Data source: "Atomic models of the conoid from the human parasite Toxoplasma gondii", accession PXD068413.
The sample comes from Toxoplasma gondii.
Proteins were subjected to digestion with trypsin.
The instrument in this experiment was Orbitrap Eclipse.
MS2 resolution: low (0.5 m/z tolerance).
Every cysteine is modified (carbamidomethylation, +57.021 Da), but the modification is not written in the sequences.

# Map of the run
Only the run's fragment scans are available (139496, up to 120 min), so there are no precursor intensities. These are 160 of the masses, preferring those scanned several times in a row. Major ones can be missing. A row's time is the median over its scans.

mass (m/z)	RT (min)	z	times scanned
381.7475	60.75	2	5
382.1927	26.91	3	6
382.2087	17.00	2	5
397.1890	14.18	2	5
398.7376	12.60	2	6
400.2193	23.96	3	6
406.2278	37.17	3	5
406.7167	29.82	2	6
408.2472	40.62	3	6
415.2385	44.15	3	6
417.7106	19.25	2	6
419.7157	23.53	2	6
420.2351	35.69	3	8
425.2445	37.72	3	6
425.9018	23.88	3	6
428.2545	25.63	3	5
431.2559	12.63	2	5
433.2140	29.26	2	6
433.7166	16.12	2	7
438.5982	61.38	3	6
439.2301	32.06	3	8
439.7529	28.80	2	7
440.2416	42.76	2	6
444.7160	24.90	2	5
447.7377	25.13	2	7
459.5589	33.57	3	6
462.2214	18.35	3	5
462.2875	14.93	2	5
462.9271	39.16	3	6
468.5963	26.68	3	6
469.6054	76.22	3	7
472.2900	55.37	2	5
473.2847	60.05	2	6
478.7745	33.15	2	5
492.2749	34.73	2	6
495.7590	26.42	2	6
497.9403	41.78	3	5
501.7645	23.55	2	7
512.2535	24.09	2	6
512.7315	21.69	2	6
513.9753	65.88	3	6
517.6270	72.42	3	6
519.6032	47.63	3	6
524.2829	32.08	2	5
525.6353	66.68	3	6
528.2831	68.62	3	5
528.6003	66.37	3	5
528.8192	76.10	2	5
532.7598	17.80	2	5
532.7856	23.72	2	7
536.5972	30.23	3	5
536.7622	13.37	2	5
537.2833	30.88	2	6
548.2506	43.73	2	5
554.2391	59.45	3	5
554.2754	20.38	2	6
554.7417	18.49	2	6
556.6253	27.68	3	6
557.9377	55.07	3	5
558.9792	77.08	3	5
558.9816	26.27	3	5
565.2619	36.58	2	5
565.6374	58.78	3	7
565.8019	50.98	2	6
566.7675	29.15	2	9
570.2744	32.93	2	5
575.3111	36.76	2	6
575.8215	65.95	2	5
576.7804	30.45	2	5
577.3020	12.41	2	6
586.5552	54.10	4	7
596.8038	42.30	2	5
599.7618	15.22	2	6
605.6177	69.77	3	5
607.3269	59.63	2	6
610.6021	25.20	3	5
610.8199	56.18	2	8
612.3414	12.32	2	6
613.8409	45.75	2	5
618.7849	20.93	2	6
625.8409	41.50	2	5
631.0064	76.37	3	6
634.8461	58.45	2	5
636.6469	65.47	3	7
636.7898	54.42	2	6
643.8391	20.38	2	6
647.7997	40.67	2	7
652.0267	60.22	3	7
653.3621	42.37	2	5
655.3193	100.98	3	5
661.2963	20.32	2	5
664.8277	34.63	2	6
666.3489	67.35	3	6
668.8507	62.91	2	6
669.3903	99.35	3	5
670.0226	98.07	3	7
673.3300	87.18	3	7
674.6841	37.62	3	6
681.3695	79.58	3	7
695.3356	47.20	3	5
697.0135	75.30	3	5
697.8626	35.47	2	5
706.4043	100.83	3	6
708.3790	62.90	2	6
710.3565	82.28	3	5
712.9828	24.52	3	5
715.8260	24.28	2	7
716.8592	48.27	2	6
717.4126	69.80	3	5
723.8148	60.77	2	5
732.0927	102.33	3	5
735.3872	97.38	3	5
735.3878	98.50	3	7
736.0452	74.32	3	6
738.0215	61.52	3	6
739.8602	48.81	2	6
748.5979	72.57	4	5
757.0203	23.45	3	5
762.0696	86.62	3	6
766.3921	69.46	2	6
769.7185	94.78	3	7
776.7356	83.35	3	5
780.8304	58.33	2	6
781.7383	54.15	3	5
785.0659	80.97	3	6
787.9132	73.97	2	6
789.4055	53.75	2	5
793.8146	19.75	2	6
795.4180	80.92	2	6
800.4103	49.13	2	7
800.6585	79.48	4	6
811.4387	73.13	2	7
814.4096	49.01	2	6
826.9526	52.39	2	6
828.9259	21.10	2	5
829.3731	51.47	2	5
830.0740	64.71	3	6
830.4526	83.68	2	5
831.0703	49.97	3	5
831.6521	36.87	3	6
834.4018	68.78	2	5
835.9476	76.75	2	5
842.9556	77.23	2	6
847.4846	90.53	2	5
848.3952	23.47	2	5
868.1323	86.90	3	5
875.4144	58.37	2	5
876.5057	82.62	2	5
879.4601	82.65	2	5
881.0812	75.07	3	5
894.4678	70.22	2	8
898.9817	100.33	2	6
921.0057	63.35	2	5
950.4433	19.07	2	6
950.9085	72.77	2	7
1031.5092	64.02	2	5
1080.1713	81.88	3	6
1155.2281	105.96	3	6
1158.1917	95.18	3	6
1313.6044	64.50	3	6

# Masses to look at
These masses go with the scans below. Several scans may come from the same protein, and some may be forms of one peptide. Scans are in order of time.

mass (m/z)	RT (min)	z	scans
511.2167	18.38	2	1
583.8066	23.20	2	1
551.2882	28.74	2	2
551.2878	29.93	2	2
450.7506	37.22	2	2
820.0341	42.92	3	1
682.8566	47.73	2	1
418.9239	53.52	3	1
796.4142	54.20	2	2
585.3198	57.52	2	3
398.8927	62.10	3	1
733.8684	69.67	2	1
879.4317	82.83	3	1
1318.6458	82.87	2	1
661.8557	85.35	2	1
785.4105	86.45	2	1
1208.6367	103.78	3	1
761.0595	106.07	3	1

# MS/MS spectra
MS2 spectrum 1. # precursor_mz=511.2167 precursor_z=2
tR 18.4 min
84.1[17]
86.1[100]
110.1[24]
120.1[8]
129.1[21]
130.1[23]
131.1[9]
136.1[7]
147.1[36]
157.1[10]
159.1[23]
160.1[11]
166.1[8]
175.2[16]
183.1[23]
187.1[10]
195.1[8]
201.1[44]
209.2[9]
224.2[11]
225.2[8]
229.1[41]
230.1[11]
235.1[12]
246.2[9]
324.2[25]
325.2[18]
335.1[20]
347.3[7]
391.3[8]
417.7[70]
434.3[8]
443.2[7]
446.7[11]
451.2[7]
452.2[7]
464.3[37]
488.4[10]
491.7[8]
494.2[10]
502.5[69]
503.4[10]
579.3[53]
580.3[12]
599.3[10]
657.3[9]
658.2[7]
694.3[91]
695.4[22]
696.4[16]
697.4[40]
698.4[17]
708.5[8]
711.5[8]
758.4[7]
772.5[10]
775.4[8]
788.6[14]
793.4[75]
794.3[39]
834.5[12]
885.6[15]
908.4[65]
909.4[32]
Explained peaks:
175.2,y1
335.1,y2
464.3,y3
579.3,y4
694.3,y5
793.4,y6
908.4,y7
229.1,b2
443.2,b4
157.1,y1-H2O
201.1,a2
502.5,precursor-H2O^2+
580.3,y4 M+1
695.4,y5 M+1
794.3,y6 M+1
909.4,y7 M+1
Sequence: LDVDDECR
Conf.: almost certain, 99%
Runners-up: none found

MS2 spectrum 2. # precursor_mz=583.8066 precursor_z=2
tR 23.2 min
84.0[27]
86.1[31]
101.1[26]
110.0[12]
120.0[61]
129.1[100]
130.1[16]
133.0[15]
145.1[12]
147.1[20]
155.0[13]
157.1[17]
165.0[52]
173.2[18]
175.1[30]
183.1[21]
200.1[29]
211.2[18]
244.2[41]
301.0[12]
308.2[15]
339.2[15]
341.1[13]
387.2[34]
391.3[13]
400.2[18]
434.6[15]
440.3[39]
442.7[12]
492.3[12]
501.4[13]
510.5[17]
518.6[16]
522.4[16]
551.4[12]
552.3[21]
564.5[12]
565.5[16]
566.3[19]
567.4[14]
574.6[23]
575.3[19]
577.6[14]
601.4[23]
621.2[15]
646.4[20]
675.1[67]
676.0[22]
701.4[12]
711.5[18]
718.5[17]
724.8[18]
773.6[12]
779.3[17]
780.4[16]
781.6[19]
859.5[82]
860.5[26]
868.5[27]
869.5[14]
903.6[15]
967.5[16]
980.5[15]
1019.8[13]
Explained peaks:
147.1,y1
440.3,y4
391.3,y7^2+
868.5,y8
967.5,y9
129.1,b2
200.1,b3
552.3,y5-NH3
101.1,a2
869.5,y8 M+1
Sequence: GAAVSPDEPPVK
Conf.: almost certain, 99%
Runners-up: none found

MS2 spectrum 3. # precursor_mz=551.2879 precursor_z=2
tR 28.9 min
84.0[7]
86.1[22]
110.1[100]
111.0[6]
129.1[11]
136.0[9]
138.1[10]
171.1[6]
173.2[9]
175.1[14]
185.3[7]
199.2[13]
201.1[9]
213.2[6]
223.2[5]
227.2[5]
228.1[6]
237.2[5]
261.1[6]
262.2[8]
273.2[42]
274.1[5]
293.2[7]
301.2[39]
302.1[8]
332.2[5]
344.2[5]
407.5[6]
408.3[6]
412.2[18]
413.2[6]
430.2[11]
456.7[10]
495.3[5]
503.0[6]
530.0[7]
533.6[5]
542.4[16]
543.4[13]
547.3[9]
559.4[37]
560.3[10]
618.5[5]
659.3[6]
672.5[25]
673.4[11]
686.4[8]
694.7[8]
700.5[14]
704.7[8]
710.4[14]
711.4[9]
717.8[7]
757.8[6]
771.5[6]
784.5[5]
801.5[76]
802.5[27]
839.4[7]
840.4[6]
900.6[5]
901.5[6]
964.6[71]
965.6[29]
Explained peaks:
175.1,y1
262.2,y2
559.4,y5
672.5,y6
801.5,y7
964.6,y8
301.2,b2
430.2,b3
344.2,y3-NH3
784.5,y7-NH3
412.2,b3-H2O
273.2,a2
86.1,imm L/I
136.0,imm Y
560.3,y5 M+1
673.4,y6 M+1
802.5,y7 M+1
965.6,y8 M+1
Sequence: HYELPTVSR
Conf.: almost certain, 99%
Runners-up: none found

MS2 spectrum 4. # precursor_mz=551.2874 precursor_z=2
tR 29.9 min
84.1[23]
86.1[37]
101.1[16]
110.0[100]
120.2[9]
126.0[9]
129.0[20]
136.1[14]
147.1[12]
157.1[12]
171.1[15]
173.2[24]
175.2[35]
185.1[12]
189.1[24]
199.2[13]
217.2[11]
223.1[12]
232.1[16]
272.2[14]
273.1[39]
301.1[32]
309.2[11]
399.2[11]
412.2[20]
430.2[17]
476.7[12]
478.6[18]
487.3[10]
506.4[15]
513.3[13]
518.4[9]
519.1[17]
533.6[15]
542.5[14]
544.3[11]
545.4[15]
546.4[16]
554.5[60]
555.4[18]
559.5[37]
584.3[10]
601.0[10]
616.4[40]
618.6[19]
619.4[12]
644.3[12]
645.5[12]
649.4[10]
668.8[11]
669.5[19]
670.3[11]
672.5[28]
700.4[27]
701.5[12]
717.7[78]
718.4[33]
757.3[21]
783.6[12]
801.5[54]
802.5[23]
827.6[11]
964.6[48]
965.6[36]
Same precursor as scan 3. Shared peaks include that scan's b2, b3, y1, y5, y6, y7 and y8.
Explained peaks:
175.2,y1
559.5,y5
672.5,y6
801.5,y7
964.6,y8
301.1,b2
430.2,b3
412.2,b3-H2O
273.1,a2
542.5,precursor-H2O^2+
86.1,imm L/I
136.1,imm Y
802.5,y7 M+1
965.6,y8 M+1
Sequence: HYELPTVSR
Conf.: almost certain, 98%
Runners-up: none found

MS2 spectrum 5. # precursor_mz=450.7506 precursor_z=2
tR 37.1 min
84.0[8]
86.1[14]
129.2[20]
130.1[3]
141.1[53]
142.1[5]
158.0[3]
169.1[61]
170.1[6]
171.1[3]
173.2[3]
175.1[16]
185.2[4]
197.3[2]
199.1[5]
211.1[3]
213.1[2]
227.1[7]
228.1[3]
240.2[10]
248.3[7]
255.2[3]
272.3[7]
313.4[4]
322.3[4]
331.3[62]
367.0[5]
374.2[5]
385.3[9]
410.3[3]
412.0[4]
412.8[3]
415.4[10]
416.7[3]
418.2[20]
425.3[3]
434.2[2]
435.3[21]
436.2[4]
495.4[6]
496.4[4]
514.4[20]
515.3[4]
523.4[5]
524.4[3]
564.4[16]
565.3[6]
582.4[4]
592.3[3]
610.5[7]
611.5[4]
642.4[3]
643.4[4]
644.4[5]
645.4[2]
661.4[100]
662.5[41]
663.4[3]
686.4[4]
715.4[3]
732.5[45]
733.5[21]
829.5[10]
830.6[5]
Explained peaks:
175.1,y1
435.3,y3
564.4,y4
661.4,y5
331.3,y5^2+
732.5,y6
829.5,y7
415.4,y7^2+
169.1,b2
240.2,b3
643.4,y5-H2O
644.4,y5-NH3
715.4,y6-NH3
141.1,a2
86.1,imm L/I
436.2,y3 M+1
565.3,y4 M+1
645.4,y5-NH3 M+1
662.5,y5 M+1
733.5,y6 M+1
830.6,y7 M+1
Sequence: APAPEFLR
Conf.: almost certain, 99%
Runners-up: none found

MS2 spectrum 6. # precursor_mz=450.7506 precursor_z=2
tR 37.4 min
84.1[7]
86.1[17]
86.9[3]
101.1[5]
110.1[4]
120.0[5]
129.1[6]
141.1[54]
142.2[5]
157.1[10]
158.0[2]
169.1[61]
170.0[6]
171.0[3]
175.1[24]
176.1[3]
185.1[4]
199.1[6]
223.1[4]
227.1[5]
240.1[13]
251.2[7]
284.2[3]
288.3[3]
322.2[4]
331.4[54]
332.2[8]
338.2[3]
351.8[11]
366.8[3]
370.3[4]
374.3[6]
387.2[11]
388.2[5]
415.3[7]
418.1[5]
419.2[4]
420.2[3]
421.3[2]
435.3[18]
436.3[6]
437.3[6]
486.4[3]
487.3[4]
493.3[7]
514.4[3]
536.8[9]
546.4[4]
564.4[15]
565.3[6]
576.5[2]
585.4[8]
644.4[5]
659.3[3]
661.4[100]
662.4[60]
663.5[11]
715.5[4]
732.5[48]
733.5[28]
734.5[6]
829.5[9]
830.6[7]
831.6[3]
The same precursor as scan 5 and at about the same time. Recurring here: that scan's y1, y3, y4, y5, y5^2+, y6, y7 and y7^2+.
Explained peaks:
175.1,y1
288.3,y2
435.3,y3
564.4,y4
661.4,y5
331.4,y5^2+
732.5,y6
829.5,y7
415.3,y7^2+
169.1,b2
240.1,b3
157.1,y1-H2O
546.4,y4-H2O
644.4,y5-NH3
715.5,y6-NH3
141.1,a2
86.1,imm L/I
436.3,y3 M+1
565.3,y4 M+1
733.5,y6 M+1
Sequence: APAPEFLR
Conf.: almost certain, 99%
Runners-up: none found

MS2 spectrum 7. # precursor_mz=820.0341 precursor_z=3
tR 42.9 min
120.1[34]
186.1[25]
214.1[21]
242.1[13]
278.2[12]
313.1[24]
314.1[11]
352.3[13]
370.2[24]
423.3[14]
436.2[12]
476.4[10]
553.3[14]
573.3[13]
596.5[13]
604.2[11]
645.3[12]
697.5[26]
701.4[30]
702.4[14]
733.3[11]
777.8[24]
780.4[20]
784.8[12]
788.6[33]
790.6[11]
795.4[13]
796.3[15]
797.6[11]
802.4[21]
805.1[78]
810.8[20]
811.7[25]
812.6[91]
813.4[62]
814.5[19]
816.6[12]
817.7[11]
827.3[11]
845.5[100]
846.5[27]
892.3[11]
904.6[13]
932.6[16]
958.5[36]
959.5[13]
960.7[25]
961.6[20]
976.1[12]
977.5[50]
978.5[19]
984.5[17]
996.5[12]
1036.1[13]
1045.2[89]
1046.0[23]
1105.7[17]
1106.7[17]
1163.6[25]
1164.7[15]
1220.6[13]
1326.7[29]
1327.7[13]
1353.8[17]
Explained peaks:
436.2,y4
573.3,y5
701.4,y7
788.6,y8
845.5,y9
423.3,y9^2+
958.5,y10
1105.7,y11
553.3,y11^2+
1220.6,y12
805.1,y16^2+
932.6,y19^2+
996.5,y21^2+
1045.2,y22^2+
370.2,b5
1036.1,y22-H2O^2+
352.3,b5-H2O
120.1,imm F
702.4,y7 M+1
846.5,y9 M+1
959.5,y10 M+1
Sequence: AGPGSPAGGPTDSDADFLGSGAHSSSR
Conf.: almost certain, 99%
Runners-up: none found

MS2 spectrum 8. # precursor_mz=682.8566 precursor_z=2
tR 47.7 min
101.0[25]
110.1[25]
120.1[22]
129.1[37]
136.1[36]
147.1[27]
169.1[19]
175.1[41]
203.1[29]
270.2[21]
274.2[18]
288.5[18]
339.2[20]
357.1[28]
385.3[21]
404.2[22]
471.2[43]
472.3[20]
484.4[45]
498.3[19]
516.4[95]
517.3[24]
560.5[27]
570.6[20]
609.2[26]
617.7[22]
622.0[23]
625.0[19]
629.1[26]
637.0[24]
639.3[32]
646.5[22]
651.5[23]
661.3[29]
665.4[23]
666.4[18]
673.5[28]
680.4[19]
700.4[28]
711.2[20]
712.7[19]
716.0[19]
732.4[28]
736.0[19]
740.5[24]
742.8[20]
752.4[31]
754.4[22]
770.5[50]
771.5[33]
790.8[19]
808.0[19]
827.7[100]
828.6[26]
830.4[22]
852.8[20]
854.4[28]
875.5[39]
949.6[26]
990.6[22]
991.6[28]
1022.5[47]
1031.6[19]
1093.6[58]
Explained peaks:
147.1,y1
404.2,y4
673.5,y7
770.5,y8
827.7,y9
990.6,y10
639.3,y13^2+
203.1,b2
274.2,b3
129.1,y1-H2O
357.1,b4-H2O
830.4,b9-H2O
175.1,a2
136.1,imm Y
828.6,y9 M+1
Sequence: SDATYGPGVLVASK
Conf.: almost certain, 99%
Runners-up: none found

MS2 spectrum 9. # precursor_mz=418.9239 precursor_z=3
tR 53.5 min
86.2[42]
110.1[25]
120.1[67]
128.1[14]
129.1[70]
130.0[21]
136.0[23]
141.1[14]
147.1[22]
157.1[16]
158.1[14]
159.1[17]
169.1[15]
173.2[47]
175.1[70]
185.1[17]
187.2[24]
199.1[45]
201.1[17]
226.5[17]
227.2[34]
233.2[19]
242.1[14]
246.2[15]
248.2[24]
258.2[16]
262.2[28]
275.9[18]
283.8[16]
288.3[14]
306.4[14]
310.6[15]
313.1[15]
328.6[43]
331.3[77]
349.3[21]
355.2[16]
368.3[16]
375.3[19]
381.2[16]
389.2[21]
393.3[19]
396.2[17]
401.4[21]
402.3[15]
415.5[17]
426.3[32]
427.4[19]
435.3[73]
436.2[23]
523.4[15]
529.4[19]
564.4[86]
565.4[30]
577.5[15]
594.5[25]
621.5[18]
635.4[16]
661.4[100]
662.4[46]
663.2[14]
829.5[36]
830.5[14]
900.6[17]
Against scan 5, the neutral mass is about 354.26 Da heavier. Shared peaks include that scan's y1, y3, y4, y5, y5^2+, y7 and y7^2+. Moved by the same mass: scan 5's b2 to 523.4 (b5 here), b3 to 594.5 (b6 here).
Explained peaks:
175.1,y1
288.3,y2
435.3,y3
564.4,y4
661.4,y5
331.3,y5^2+
829.5,y7
415.5,y7^2+
900.6,y8
227.2,b2
355.2,b3
426.3,b4
523.4,b5
262.2,b5^2+
594.5,b6
157.1,y1-H2O
199.1,a2
86.2,imm L/I
120.1,imm F
436.2,y3 M+1
565.4,y4 M+1
662.4,y5 M+1
830.5,y7 M+1
Sequence: LLKAPAPEFLR
Conf.: almost certain, 99%
Runners-up: none found

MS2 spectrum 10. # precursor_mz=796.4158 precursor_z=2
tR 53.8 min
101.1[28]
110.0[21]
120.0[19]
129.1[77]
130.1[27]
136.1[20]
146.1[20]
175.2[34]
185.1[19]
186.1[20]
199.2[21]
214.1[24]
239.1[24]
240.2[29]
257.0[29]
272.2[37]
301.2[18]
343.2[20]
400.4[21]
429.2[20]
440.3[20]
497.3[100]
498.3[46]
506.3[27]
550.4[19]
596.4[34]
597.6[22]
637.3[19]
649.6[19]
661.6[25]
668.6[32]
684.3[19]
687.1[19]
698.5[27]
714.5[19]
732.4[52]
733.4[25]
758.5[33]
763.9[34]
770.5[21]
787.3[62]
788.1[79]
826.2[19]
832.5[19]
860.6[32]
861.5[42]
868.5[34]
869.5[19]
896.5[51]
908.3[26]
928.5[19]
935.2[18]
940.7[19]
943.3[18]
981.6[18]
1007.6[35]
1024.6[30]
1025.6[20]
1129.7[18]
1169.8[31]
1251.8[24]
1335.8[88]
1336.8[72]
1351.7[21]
Explained peaks:
175.2,y1
272.2,y2
343.2,y3
506.3,y4
896.5,y7
1024.6,y8
1335.8,y11
668.6,y11^2+
732.4,y12^2+
1007.6,y8-NH3
239.1,b2-H2O
240.2,b2-NH3
550.4,b5-H2O
101.1,a1
787.3,precursor-H2O^2+
136.1,imm Y
1025.6,y8 M+1
1336.8,y11 M+1
Sequence: QQPTLQYQVYAPR
Conf.: almost certain, 99%
Runners-up: none found

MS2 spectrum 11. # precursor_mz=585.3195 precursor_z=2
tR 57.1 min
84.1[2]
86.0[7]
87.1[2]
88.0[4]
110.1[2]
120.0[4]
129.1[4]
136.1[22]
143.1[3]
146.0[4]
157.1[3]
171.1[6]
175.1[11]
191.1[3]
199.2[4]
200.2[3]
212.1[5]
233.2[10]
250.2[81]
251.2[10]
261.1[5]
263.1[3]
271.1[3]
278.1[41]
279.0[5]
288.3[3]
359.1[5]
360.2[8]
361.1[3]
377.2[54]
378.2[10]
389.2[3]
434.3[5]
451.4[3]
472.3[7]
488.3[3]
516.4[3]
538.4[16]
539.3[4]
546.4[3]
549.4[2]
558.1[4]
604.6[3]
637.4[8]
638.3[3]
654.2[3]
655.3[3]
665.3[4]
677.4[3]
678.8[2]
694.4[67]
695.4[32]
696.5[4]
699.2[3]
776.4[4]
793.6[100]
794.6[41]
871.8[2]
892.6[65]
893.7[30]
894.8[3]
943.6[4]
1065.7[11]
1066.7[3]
Explained peaks:
175.1,y1
288.3,y2
451.4,y3
538.4,y4
637.4,y5
694.4,y6
793.6,y7
892.6,y8
278.1,b2
377.2,b3
157.1,y1-H2O
271.1,y2-NH3
434.3,y3-NH3
677.4,y6-NH3
776.4,y7-NH3
261.1,b2-NH3
359.1,b3-H2O
360.2,b3-NH3
516.4,b5-NH3
250.2,a2
136.1,imm Y
378.2,b3 M+1
539.3,y4 M+1
638.3,y5 M+1
695.4,y6 M+1
794.6,y7 M+1
893.7,y8 M+1
Sequence: NYVVGVSYLR
Conf.: almost certain, 99%
Runners-up: none found

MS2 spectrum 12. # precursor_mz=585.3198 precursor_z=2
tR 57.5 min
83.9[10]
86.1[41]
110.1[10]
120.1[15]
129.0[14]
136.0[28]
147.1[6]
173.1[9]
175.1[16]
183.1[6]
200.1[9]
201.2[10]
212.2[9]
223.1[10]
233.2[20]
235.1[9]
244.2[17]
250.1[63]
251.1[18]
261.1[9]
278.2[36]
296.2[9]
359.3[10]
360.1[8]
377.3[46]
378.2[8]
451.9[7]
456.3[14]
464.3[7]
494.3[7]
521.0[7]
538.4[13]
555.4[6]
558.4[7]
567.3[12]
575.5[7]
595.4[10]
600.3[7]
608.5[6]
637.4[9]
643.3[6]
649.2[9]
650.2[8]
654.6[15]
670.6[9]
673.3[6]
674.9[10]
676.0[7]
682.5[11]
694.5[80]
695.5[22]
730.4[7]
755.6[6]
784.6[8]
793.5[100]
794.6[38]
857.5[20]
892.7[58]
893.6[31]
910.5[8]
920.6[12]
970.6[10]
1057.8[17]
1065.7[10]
The same precursor as scan 11 and at about the same time. Shared peaks include scan 11's b2, b3, y1, y4, y5, y6, y7 and y8.
Explained peaks:
175.1,y1
538.4,y4
637.4,y5
694.5,y6
793.5,y7
892.7,y8
278.2,b2
377.3,b3
261.1,b2-NH3
359.3,b3-H2O
250.1,a2
86.1,imm L/I
378.2,b3 M+1
695.5,y6 M+1
794.6,y7 M+1
893.6,y8 M+1
Sequence: NYVVGVSYLR
Conf.: almost certain, 99%
Runners-up: none found

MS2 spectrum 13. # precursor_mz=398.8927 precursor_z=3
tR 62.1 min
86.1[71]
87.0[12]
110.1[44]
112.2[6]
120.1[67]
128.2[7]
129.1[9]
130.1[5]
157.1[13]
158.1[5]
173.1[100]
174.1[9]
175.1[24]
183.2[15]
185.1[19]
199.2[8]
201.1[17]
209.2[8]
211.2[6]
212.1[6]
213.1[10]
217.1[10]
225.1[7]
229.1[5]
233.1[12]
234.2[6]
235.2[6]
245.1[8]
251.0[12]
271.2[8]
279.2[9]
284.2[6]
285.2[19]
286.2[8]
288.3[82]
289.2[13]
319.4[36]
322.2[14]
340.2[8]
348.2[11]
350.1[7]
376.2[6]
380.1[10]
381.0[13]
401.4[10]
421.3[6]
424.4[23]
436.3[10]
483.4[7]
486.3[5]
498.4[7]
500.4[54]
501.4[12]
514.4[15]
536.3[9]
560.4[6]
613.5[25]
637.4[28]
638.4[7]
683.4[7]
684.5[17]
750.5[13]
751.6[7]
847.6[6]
Explained peaks:
175.1,y1
288.3,y2
500.4,y4
637.4,y5
319.4,y5^2+
750.5,y6
847.6,y7
424.4,y7^2+
201.1,b2
157.1,y1-H2O
483.4,y4-NH3
183.2,b2-H2O
173.1,a2
251.0,y6^3+ or y4^2+
348.2,b3 or b6^2+
86.1,imm L/I
110.1,imm H
120.1,imm F
501.4,y4 M+1
638.4,y5 M+1
751.6,y6 M+1
Sequence: SLFPIHPDLR
Conf.: almost certain, 99%
Runners-up: none found

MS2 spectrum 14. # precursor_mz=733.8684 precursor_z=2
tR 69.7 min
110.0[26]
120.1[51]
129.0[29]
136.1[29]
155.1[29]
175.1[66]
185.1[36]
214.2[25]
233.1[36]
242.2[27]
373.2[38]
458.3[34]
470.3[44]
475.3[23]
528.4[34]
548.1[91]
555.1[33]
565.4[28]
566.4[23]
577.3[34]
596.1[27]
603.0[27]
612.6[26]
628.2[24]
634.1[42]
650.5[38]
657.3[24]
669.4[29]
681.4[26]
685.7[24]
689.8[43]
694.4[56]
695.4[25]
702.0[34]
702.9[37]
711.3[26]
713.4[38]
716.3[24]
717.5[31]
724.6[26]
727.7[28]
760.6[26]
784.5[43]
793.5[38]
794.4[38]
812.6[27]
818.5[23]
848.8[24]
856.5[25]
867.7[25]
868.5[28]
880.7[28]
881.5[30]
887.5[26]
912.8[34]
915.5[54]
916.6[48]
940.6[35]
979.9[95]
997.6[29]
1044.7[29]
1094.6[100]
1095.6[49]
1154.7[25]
Explained peaks:
175.1,y1
565.4,y4
694.4,y5
793.5,y6
940.6,y7
997.6,y8
1094.6,y9
548.1,y9^2+
373.2,b4
470.3,b5
681.4,y12-H2O^2+
120.1,imm F
136.1,imm Y
695.4,y5 M+1
1095.6,y9 M+1
Sequence: SGLDPGFVEYVQR
Conf.: highly likely, 95%
Runners-up: none found

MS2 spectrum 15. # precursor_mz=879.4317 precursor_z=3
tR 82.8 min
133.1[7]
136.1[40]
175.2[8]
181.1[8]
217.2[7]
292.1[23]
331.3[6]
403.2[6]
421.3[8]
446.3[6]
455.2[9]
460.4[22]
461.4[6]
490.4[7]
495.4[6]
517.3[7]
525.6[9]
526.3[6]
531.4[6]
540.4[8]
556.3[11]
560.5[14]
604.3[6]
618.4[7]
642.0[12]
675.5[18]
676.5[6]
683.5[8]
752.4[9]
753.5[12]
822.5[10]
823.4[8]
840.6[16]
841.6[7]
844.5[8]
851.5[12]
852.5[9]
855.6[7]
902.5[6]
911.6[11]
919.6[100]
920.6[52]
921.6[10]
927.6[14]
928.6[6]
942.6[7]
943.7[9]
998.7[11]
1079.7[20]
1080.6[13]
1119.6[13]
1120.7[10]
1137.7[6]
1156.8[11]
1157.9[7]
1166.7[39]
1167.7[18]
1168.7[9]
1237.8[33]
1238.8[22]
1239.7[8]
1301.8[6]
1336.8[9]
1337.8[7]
Explained peaks:
175.2,y1
331.3,y3
517.3,y5
618.4,y6
675.5,y7
822.5,y8
919.6,y9
460.4,y9^2+
1079.7,y10
540.4,y10^2+
1166.7,y11
1237.8,y12
1336.8,y13
292.1,b2
455.2,b3
556.3,b4
752.4,b6
851.5,b7
1137.7,b10
902.5,y9-NH3
1119.6,b10-H2O
136.1,imm Y
676.5,y7 M+1
920.6,y9 M+1
1080.6,y10 M+1
1120.7,b10-H2O M+1
1167.7,y11 M+1
1238.8,y12 M+1
1337.8,y13 M+1
Sequence: YQYTPVVQASYVASCPFGTSVGVR
Conf.: almost certain, 99%
Runners-up: none found

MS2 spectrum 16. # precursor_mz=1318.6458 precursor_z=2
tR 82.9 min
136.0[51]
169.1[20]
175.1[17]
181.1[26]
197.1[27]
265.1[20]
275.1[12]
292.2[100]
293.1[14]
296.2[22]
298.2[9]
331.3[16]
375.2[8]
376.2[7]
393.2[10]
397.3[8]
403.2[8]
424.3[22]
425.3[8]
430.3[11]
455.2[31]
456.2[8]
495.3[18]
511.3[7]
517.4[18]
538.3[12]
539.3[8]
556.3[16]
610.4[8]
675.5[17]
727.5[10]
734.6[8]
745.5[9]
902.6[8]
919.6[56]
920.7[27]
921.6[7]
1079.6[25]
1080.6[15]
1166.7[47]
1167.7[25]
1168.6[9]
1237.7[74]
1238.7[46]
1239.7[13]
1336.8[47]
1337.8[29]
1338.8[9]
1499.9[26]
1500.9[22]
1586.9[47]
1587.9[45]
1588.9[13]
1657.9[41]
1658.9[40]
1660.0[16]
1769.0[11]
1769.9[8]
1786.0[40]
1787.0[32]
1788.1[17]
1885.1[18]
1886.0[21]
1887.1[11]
Same neutral mass as scan 15, in a different charge state and at about the same time. Shared peaks include that scan's y3, y5, y7, y9, y10, y11, y12 and y13.
Explained peaks:
175.1,y1
331.3,y3
430.3,y4
517.4,y5
675.5,y7
919.6,y9
1079.6,y10
1166.7,y11
1237.7,y12
1336.8,y13
1499.9,y14
1586.9,y15
1657.9,y16
1786.0,y17
1885.1,y18
292.2,b2
455.2,b3
556.3,b4
902.6,y9-NH3
1769.0,y17-NH3
275.1,b2-NH3
538.3,b4-H2O
734.6,b6-H2O
456.2,b3 M+1
920.7,y9 M+1
1080.6,y10 M+1
1167.7,y11 M+1
1238.7,y12 M+1
1337.8,y13 M+1
1500.9,y14 M+1
1587.9,y15 M+1
1658.9,y16 M+1
1769.9,y17-NH3 M+1
1787.0,y17 M+1
1886.0,y18 M+1
Sequence: YQYTPVVQASYVASCPFGTSVGVR
Conf.: almost certain, 99%
Runners-up: none found

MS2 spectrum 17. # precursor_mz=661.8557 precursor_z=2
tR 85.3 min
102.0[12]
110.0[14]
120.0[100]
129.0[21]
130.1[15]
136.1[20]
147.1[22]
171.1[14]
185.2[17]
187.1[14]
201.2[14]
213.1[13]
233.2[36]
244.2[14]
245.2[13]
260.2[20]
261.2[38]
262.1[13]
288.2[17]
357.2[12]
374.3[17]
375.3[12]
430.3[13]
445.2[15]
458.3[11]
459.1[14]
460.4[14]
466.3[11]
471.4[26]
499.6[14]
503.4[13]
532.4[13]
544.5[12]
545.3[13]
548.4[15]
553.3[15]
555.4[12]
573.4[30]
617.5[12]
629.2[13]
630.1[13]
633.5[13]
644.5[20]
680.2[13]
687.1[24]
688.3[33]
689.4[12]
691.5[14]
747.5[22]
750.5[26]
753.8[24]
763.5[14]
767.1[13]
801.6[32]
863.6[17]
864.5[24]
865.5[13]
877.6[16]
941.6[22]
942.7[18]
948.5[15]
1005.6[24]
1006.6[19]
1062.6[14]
Explained peaks:
147.1,y1
260.2,y2
460.4,y4
573.4,y5
688.3,y6
801.6,y7
948.5,y8
1005.6,y9
503.4,y9^2+
171.1,b2
750.5,b7
863.6,b8
555.4,y5-H2O
357.2,b4-H2O
617.5,b6-H2O
120.0,imm F
689.4,y6 M+1
1006.6,y9 M+1
Sequence: LGFGM[Oxidation]LDLAELK
Conf.: almost certain, 99%
Runners-up: none found

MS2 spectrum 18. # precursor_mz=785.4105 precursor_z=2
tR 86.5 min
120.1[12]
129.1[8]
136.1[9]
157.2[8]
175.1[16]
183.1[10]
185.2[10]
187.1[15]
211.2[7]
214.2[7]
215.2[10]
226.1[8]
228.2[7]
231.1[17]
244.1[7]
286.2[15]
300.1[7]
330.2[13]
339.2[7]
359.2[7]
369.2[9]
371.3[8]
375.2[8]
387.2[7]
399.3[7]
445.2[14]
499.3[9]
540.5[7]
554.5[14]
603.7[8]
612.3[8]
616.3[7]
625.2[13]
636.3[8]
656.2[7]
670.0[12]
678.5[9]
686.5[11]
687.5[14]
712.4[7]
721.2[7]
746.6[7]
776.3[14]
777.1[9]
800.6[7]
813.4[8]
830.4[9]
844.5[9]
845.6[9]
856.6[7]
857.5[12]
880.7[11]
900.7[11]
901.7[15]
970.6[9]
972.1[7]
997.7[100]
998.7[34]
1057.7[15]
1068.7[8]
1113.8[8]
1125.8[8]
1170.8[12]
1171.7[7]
Explained peaks:
175.1,y1
387.2,y3
900.7,y8
997.7,y9
499.3,y9^2+
1125.8,y10
231.1,b2
330.2,b3
445.2,b4
157.2,y1-H2O
369.2,y3-H2O
554.5,y10-H2O^2+
776.3,precursor-H2O^2+
998.7,y9 M+1
Sequence: DDVDQPSALELLVR
Conf.: almost certain, 99%
Runners-up: none found

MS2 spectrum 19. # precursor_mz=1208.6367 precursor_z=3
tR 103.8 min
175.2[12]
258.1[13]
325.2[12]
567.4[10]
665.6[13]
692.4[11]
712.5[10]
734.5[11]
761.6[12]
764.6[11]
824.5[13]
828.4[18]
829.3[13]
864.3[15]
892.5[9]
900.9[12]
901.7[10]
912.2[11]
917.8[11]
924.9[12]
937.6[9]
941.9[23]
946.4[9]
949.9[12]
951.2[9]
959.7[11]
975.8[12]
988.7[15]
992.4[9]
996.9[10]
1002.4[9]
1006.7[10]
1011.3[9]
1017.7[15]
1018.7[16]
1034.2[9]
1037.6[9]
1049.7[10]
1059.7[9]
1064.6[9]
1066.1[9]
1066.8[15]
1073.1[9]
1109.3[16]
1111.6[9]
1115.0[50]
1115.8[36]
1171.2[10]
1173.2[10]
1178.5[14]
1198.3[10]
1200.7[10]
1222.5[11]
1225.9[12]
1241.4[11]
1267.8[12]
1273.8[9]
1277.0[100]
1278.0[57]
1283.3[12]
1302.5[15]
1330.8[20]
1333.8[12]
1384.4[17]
Explained peaks:
175.2,y1
1330.8,y11
864.3,y15^2+
1017.7,y18^2+
1066.1,y19^2+
1115.0,y20^2+
1277.0,y23^2+
258.1,b2
1267.8,b11
892.5,b16^2+
975.8,b18-H2O^2+
Sequence: EQIEEVETLPVQPPPPLAPIDVESDDIDLLRR picked at isotope +1
Conf.: highly likely, 90%
Runners-up: none found

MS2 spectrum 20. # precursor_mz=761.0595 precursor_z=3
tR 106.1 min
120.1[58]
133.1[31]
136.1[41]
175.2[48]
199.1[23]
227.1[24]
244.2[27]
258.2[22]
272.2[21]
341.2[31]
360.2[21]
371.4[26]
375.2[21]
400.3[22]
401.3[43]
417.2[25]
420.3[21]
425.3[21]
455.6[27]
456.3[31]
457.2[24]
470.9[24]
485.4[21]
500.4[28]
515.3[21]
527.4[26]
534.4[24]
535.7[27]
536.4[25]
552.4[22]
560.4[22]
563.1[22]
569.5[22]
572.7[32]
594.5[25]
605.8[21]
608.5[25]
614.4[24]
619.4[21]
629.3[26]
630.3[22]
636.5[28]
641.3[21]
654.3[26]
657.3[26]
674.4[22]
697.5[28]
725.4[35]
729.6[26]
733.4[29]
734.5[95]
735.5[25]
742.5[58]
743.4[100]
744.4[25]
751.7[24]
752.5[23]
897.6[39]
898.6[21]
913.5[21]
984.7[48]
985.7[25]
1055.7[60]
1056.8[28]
Explained peaks: no ion series assigned
Sequence: unknown

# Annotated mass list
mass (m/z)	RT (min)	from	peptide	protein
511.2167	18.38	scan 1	LDVDDECR	Uncharacterized protein (A0A7J6K7G2)
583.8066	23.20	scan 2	GAAVSPDEPPVK	RNA methyltransferase (S8F8I2)
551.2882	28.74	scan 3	HYELPTVSR	Uncharacterized protein (A0A7J6K7G2)
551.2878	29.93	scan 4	HYELPTVSR	Uncharacterized protein (A0A7J6K7G2)
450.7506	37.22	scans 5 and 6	APAPEFLR	Uncharacterized protein (A0A7J6K7G2)
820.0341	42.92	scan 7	AGPGSPAGGPTDSDADFLGSGAHSSSR	Oxidation resistance protein 1 (S8F8W3)
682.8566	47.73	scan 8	SDATYGPGVLVASK	Oxidation resistance protein 1 (S8F8W3)
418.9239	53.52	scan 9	LLKAPAPEFLR	Uncharacterized protein (A0A7J6K7G2)
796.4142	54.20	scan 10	QQPTLQYQVYAPR	Oxidation resistance protein 1 (S8F8W3)
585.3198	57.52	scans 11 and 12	NYVVGVSYLR	Uncharacterized protein (A0A7J6K7G2)
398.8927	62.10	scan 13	SLFPIHPDLR	RNA methyltransferase (S8F8I2)
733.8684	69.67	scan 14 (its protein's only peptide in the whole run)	SGLDPGFVEYVQR	Adenylate cyclase, putative (S8EYF2) (rests on one peptide)
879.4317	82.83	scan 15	YQYTPVVQASYVASCPFGTSVGVR	Uncharacterized protein (A0A7J6K7G2)
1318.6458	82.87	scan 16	YQYTPVVQASYVASCPFGTSVGVR	Uncharacterized protein (A0A7J6K7G2)
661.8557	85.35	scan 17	LGFGM[Oxidation]LDLAELK	Phosphatidylinositol 3-and 4-kinase (S8F7T2)
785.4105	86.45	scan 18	DDVDQPSALELLVR	Phosphatidylinositol 3-and 4-kinase (S8F7T2)
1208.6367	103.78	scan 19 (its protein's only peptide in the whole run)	EQIEEVETLPVQPPPPLAPIDVESDDIDLLRR picked at isotope +1	Adenylate cyclase, putative (S8EYF2) (rests on one peptide)
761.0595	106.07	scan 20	not assigned	-

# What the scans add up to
- Scans 1, 3, 4, 5, 6, 9, 11, 12, 15 and 16: 6 peptides of Uncharacterized protein (TGRH88_037870, A0A7J6K7G2). These scans cover residues 451-458, 527-550 and 563-592 of its 655 residues.
- Scans 2 and 13: 2 peptides of RNA methyltransferase (TGME49_285950, S8F8I2). These scans cover residues 565-574 and 694-705 of its 833 residues.
- Scans 7, 8 and 10: 3 peptides of Oxidation resistance protein 1 (TGME49_209450, S8F8W3). These scans cover residues 340-366, 524-536 and 732-745 of its 882 residues.
- Scans 14 and 19: 2 peptides of Adenylate cyclase, putative (TGME49_270865, S8EYF2). These scans cover residues 388-419 and 1085-1097 of its 2040 residues.
- Scans 17 and 18: 2 peptides of Phosphatidylinositol 3-and 4-kinase (TGME49_276170, S8F7T2). These scans cover residues 521-534 and 555-566 of its 1228 residues.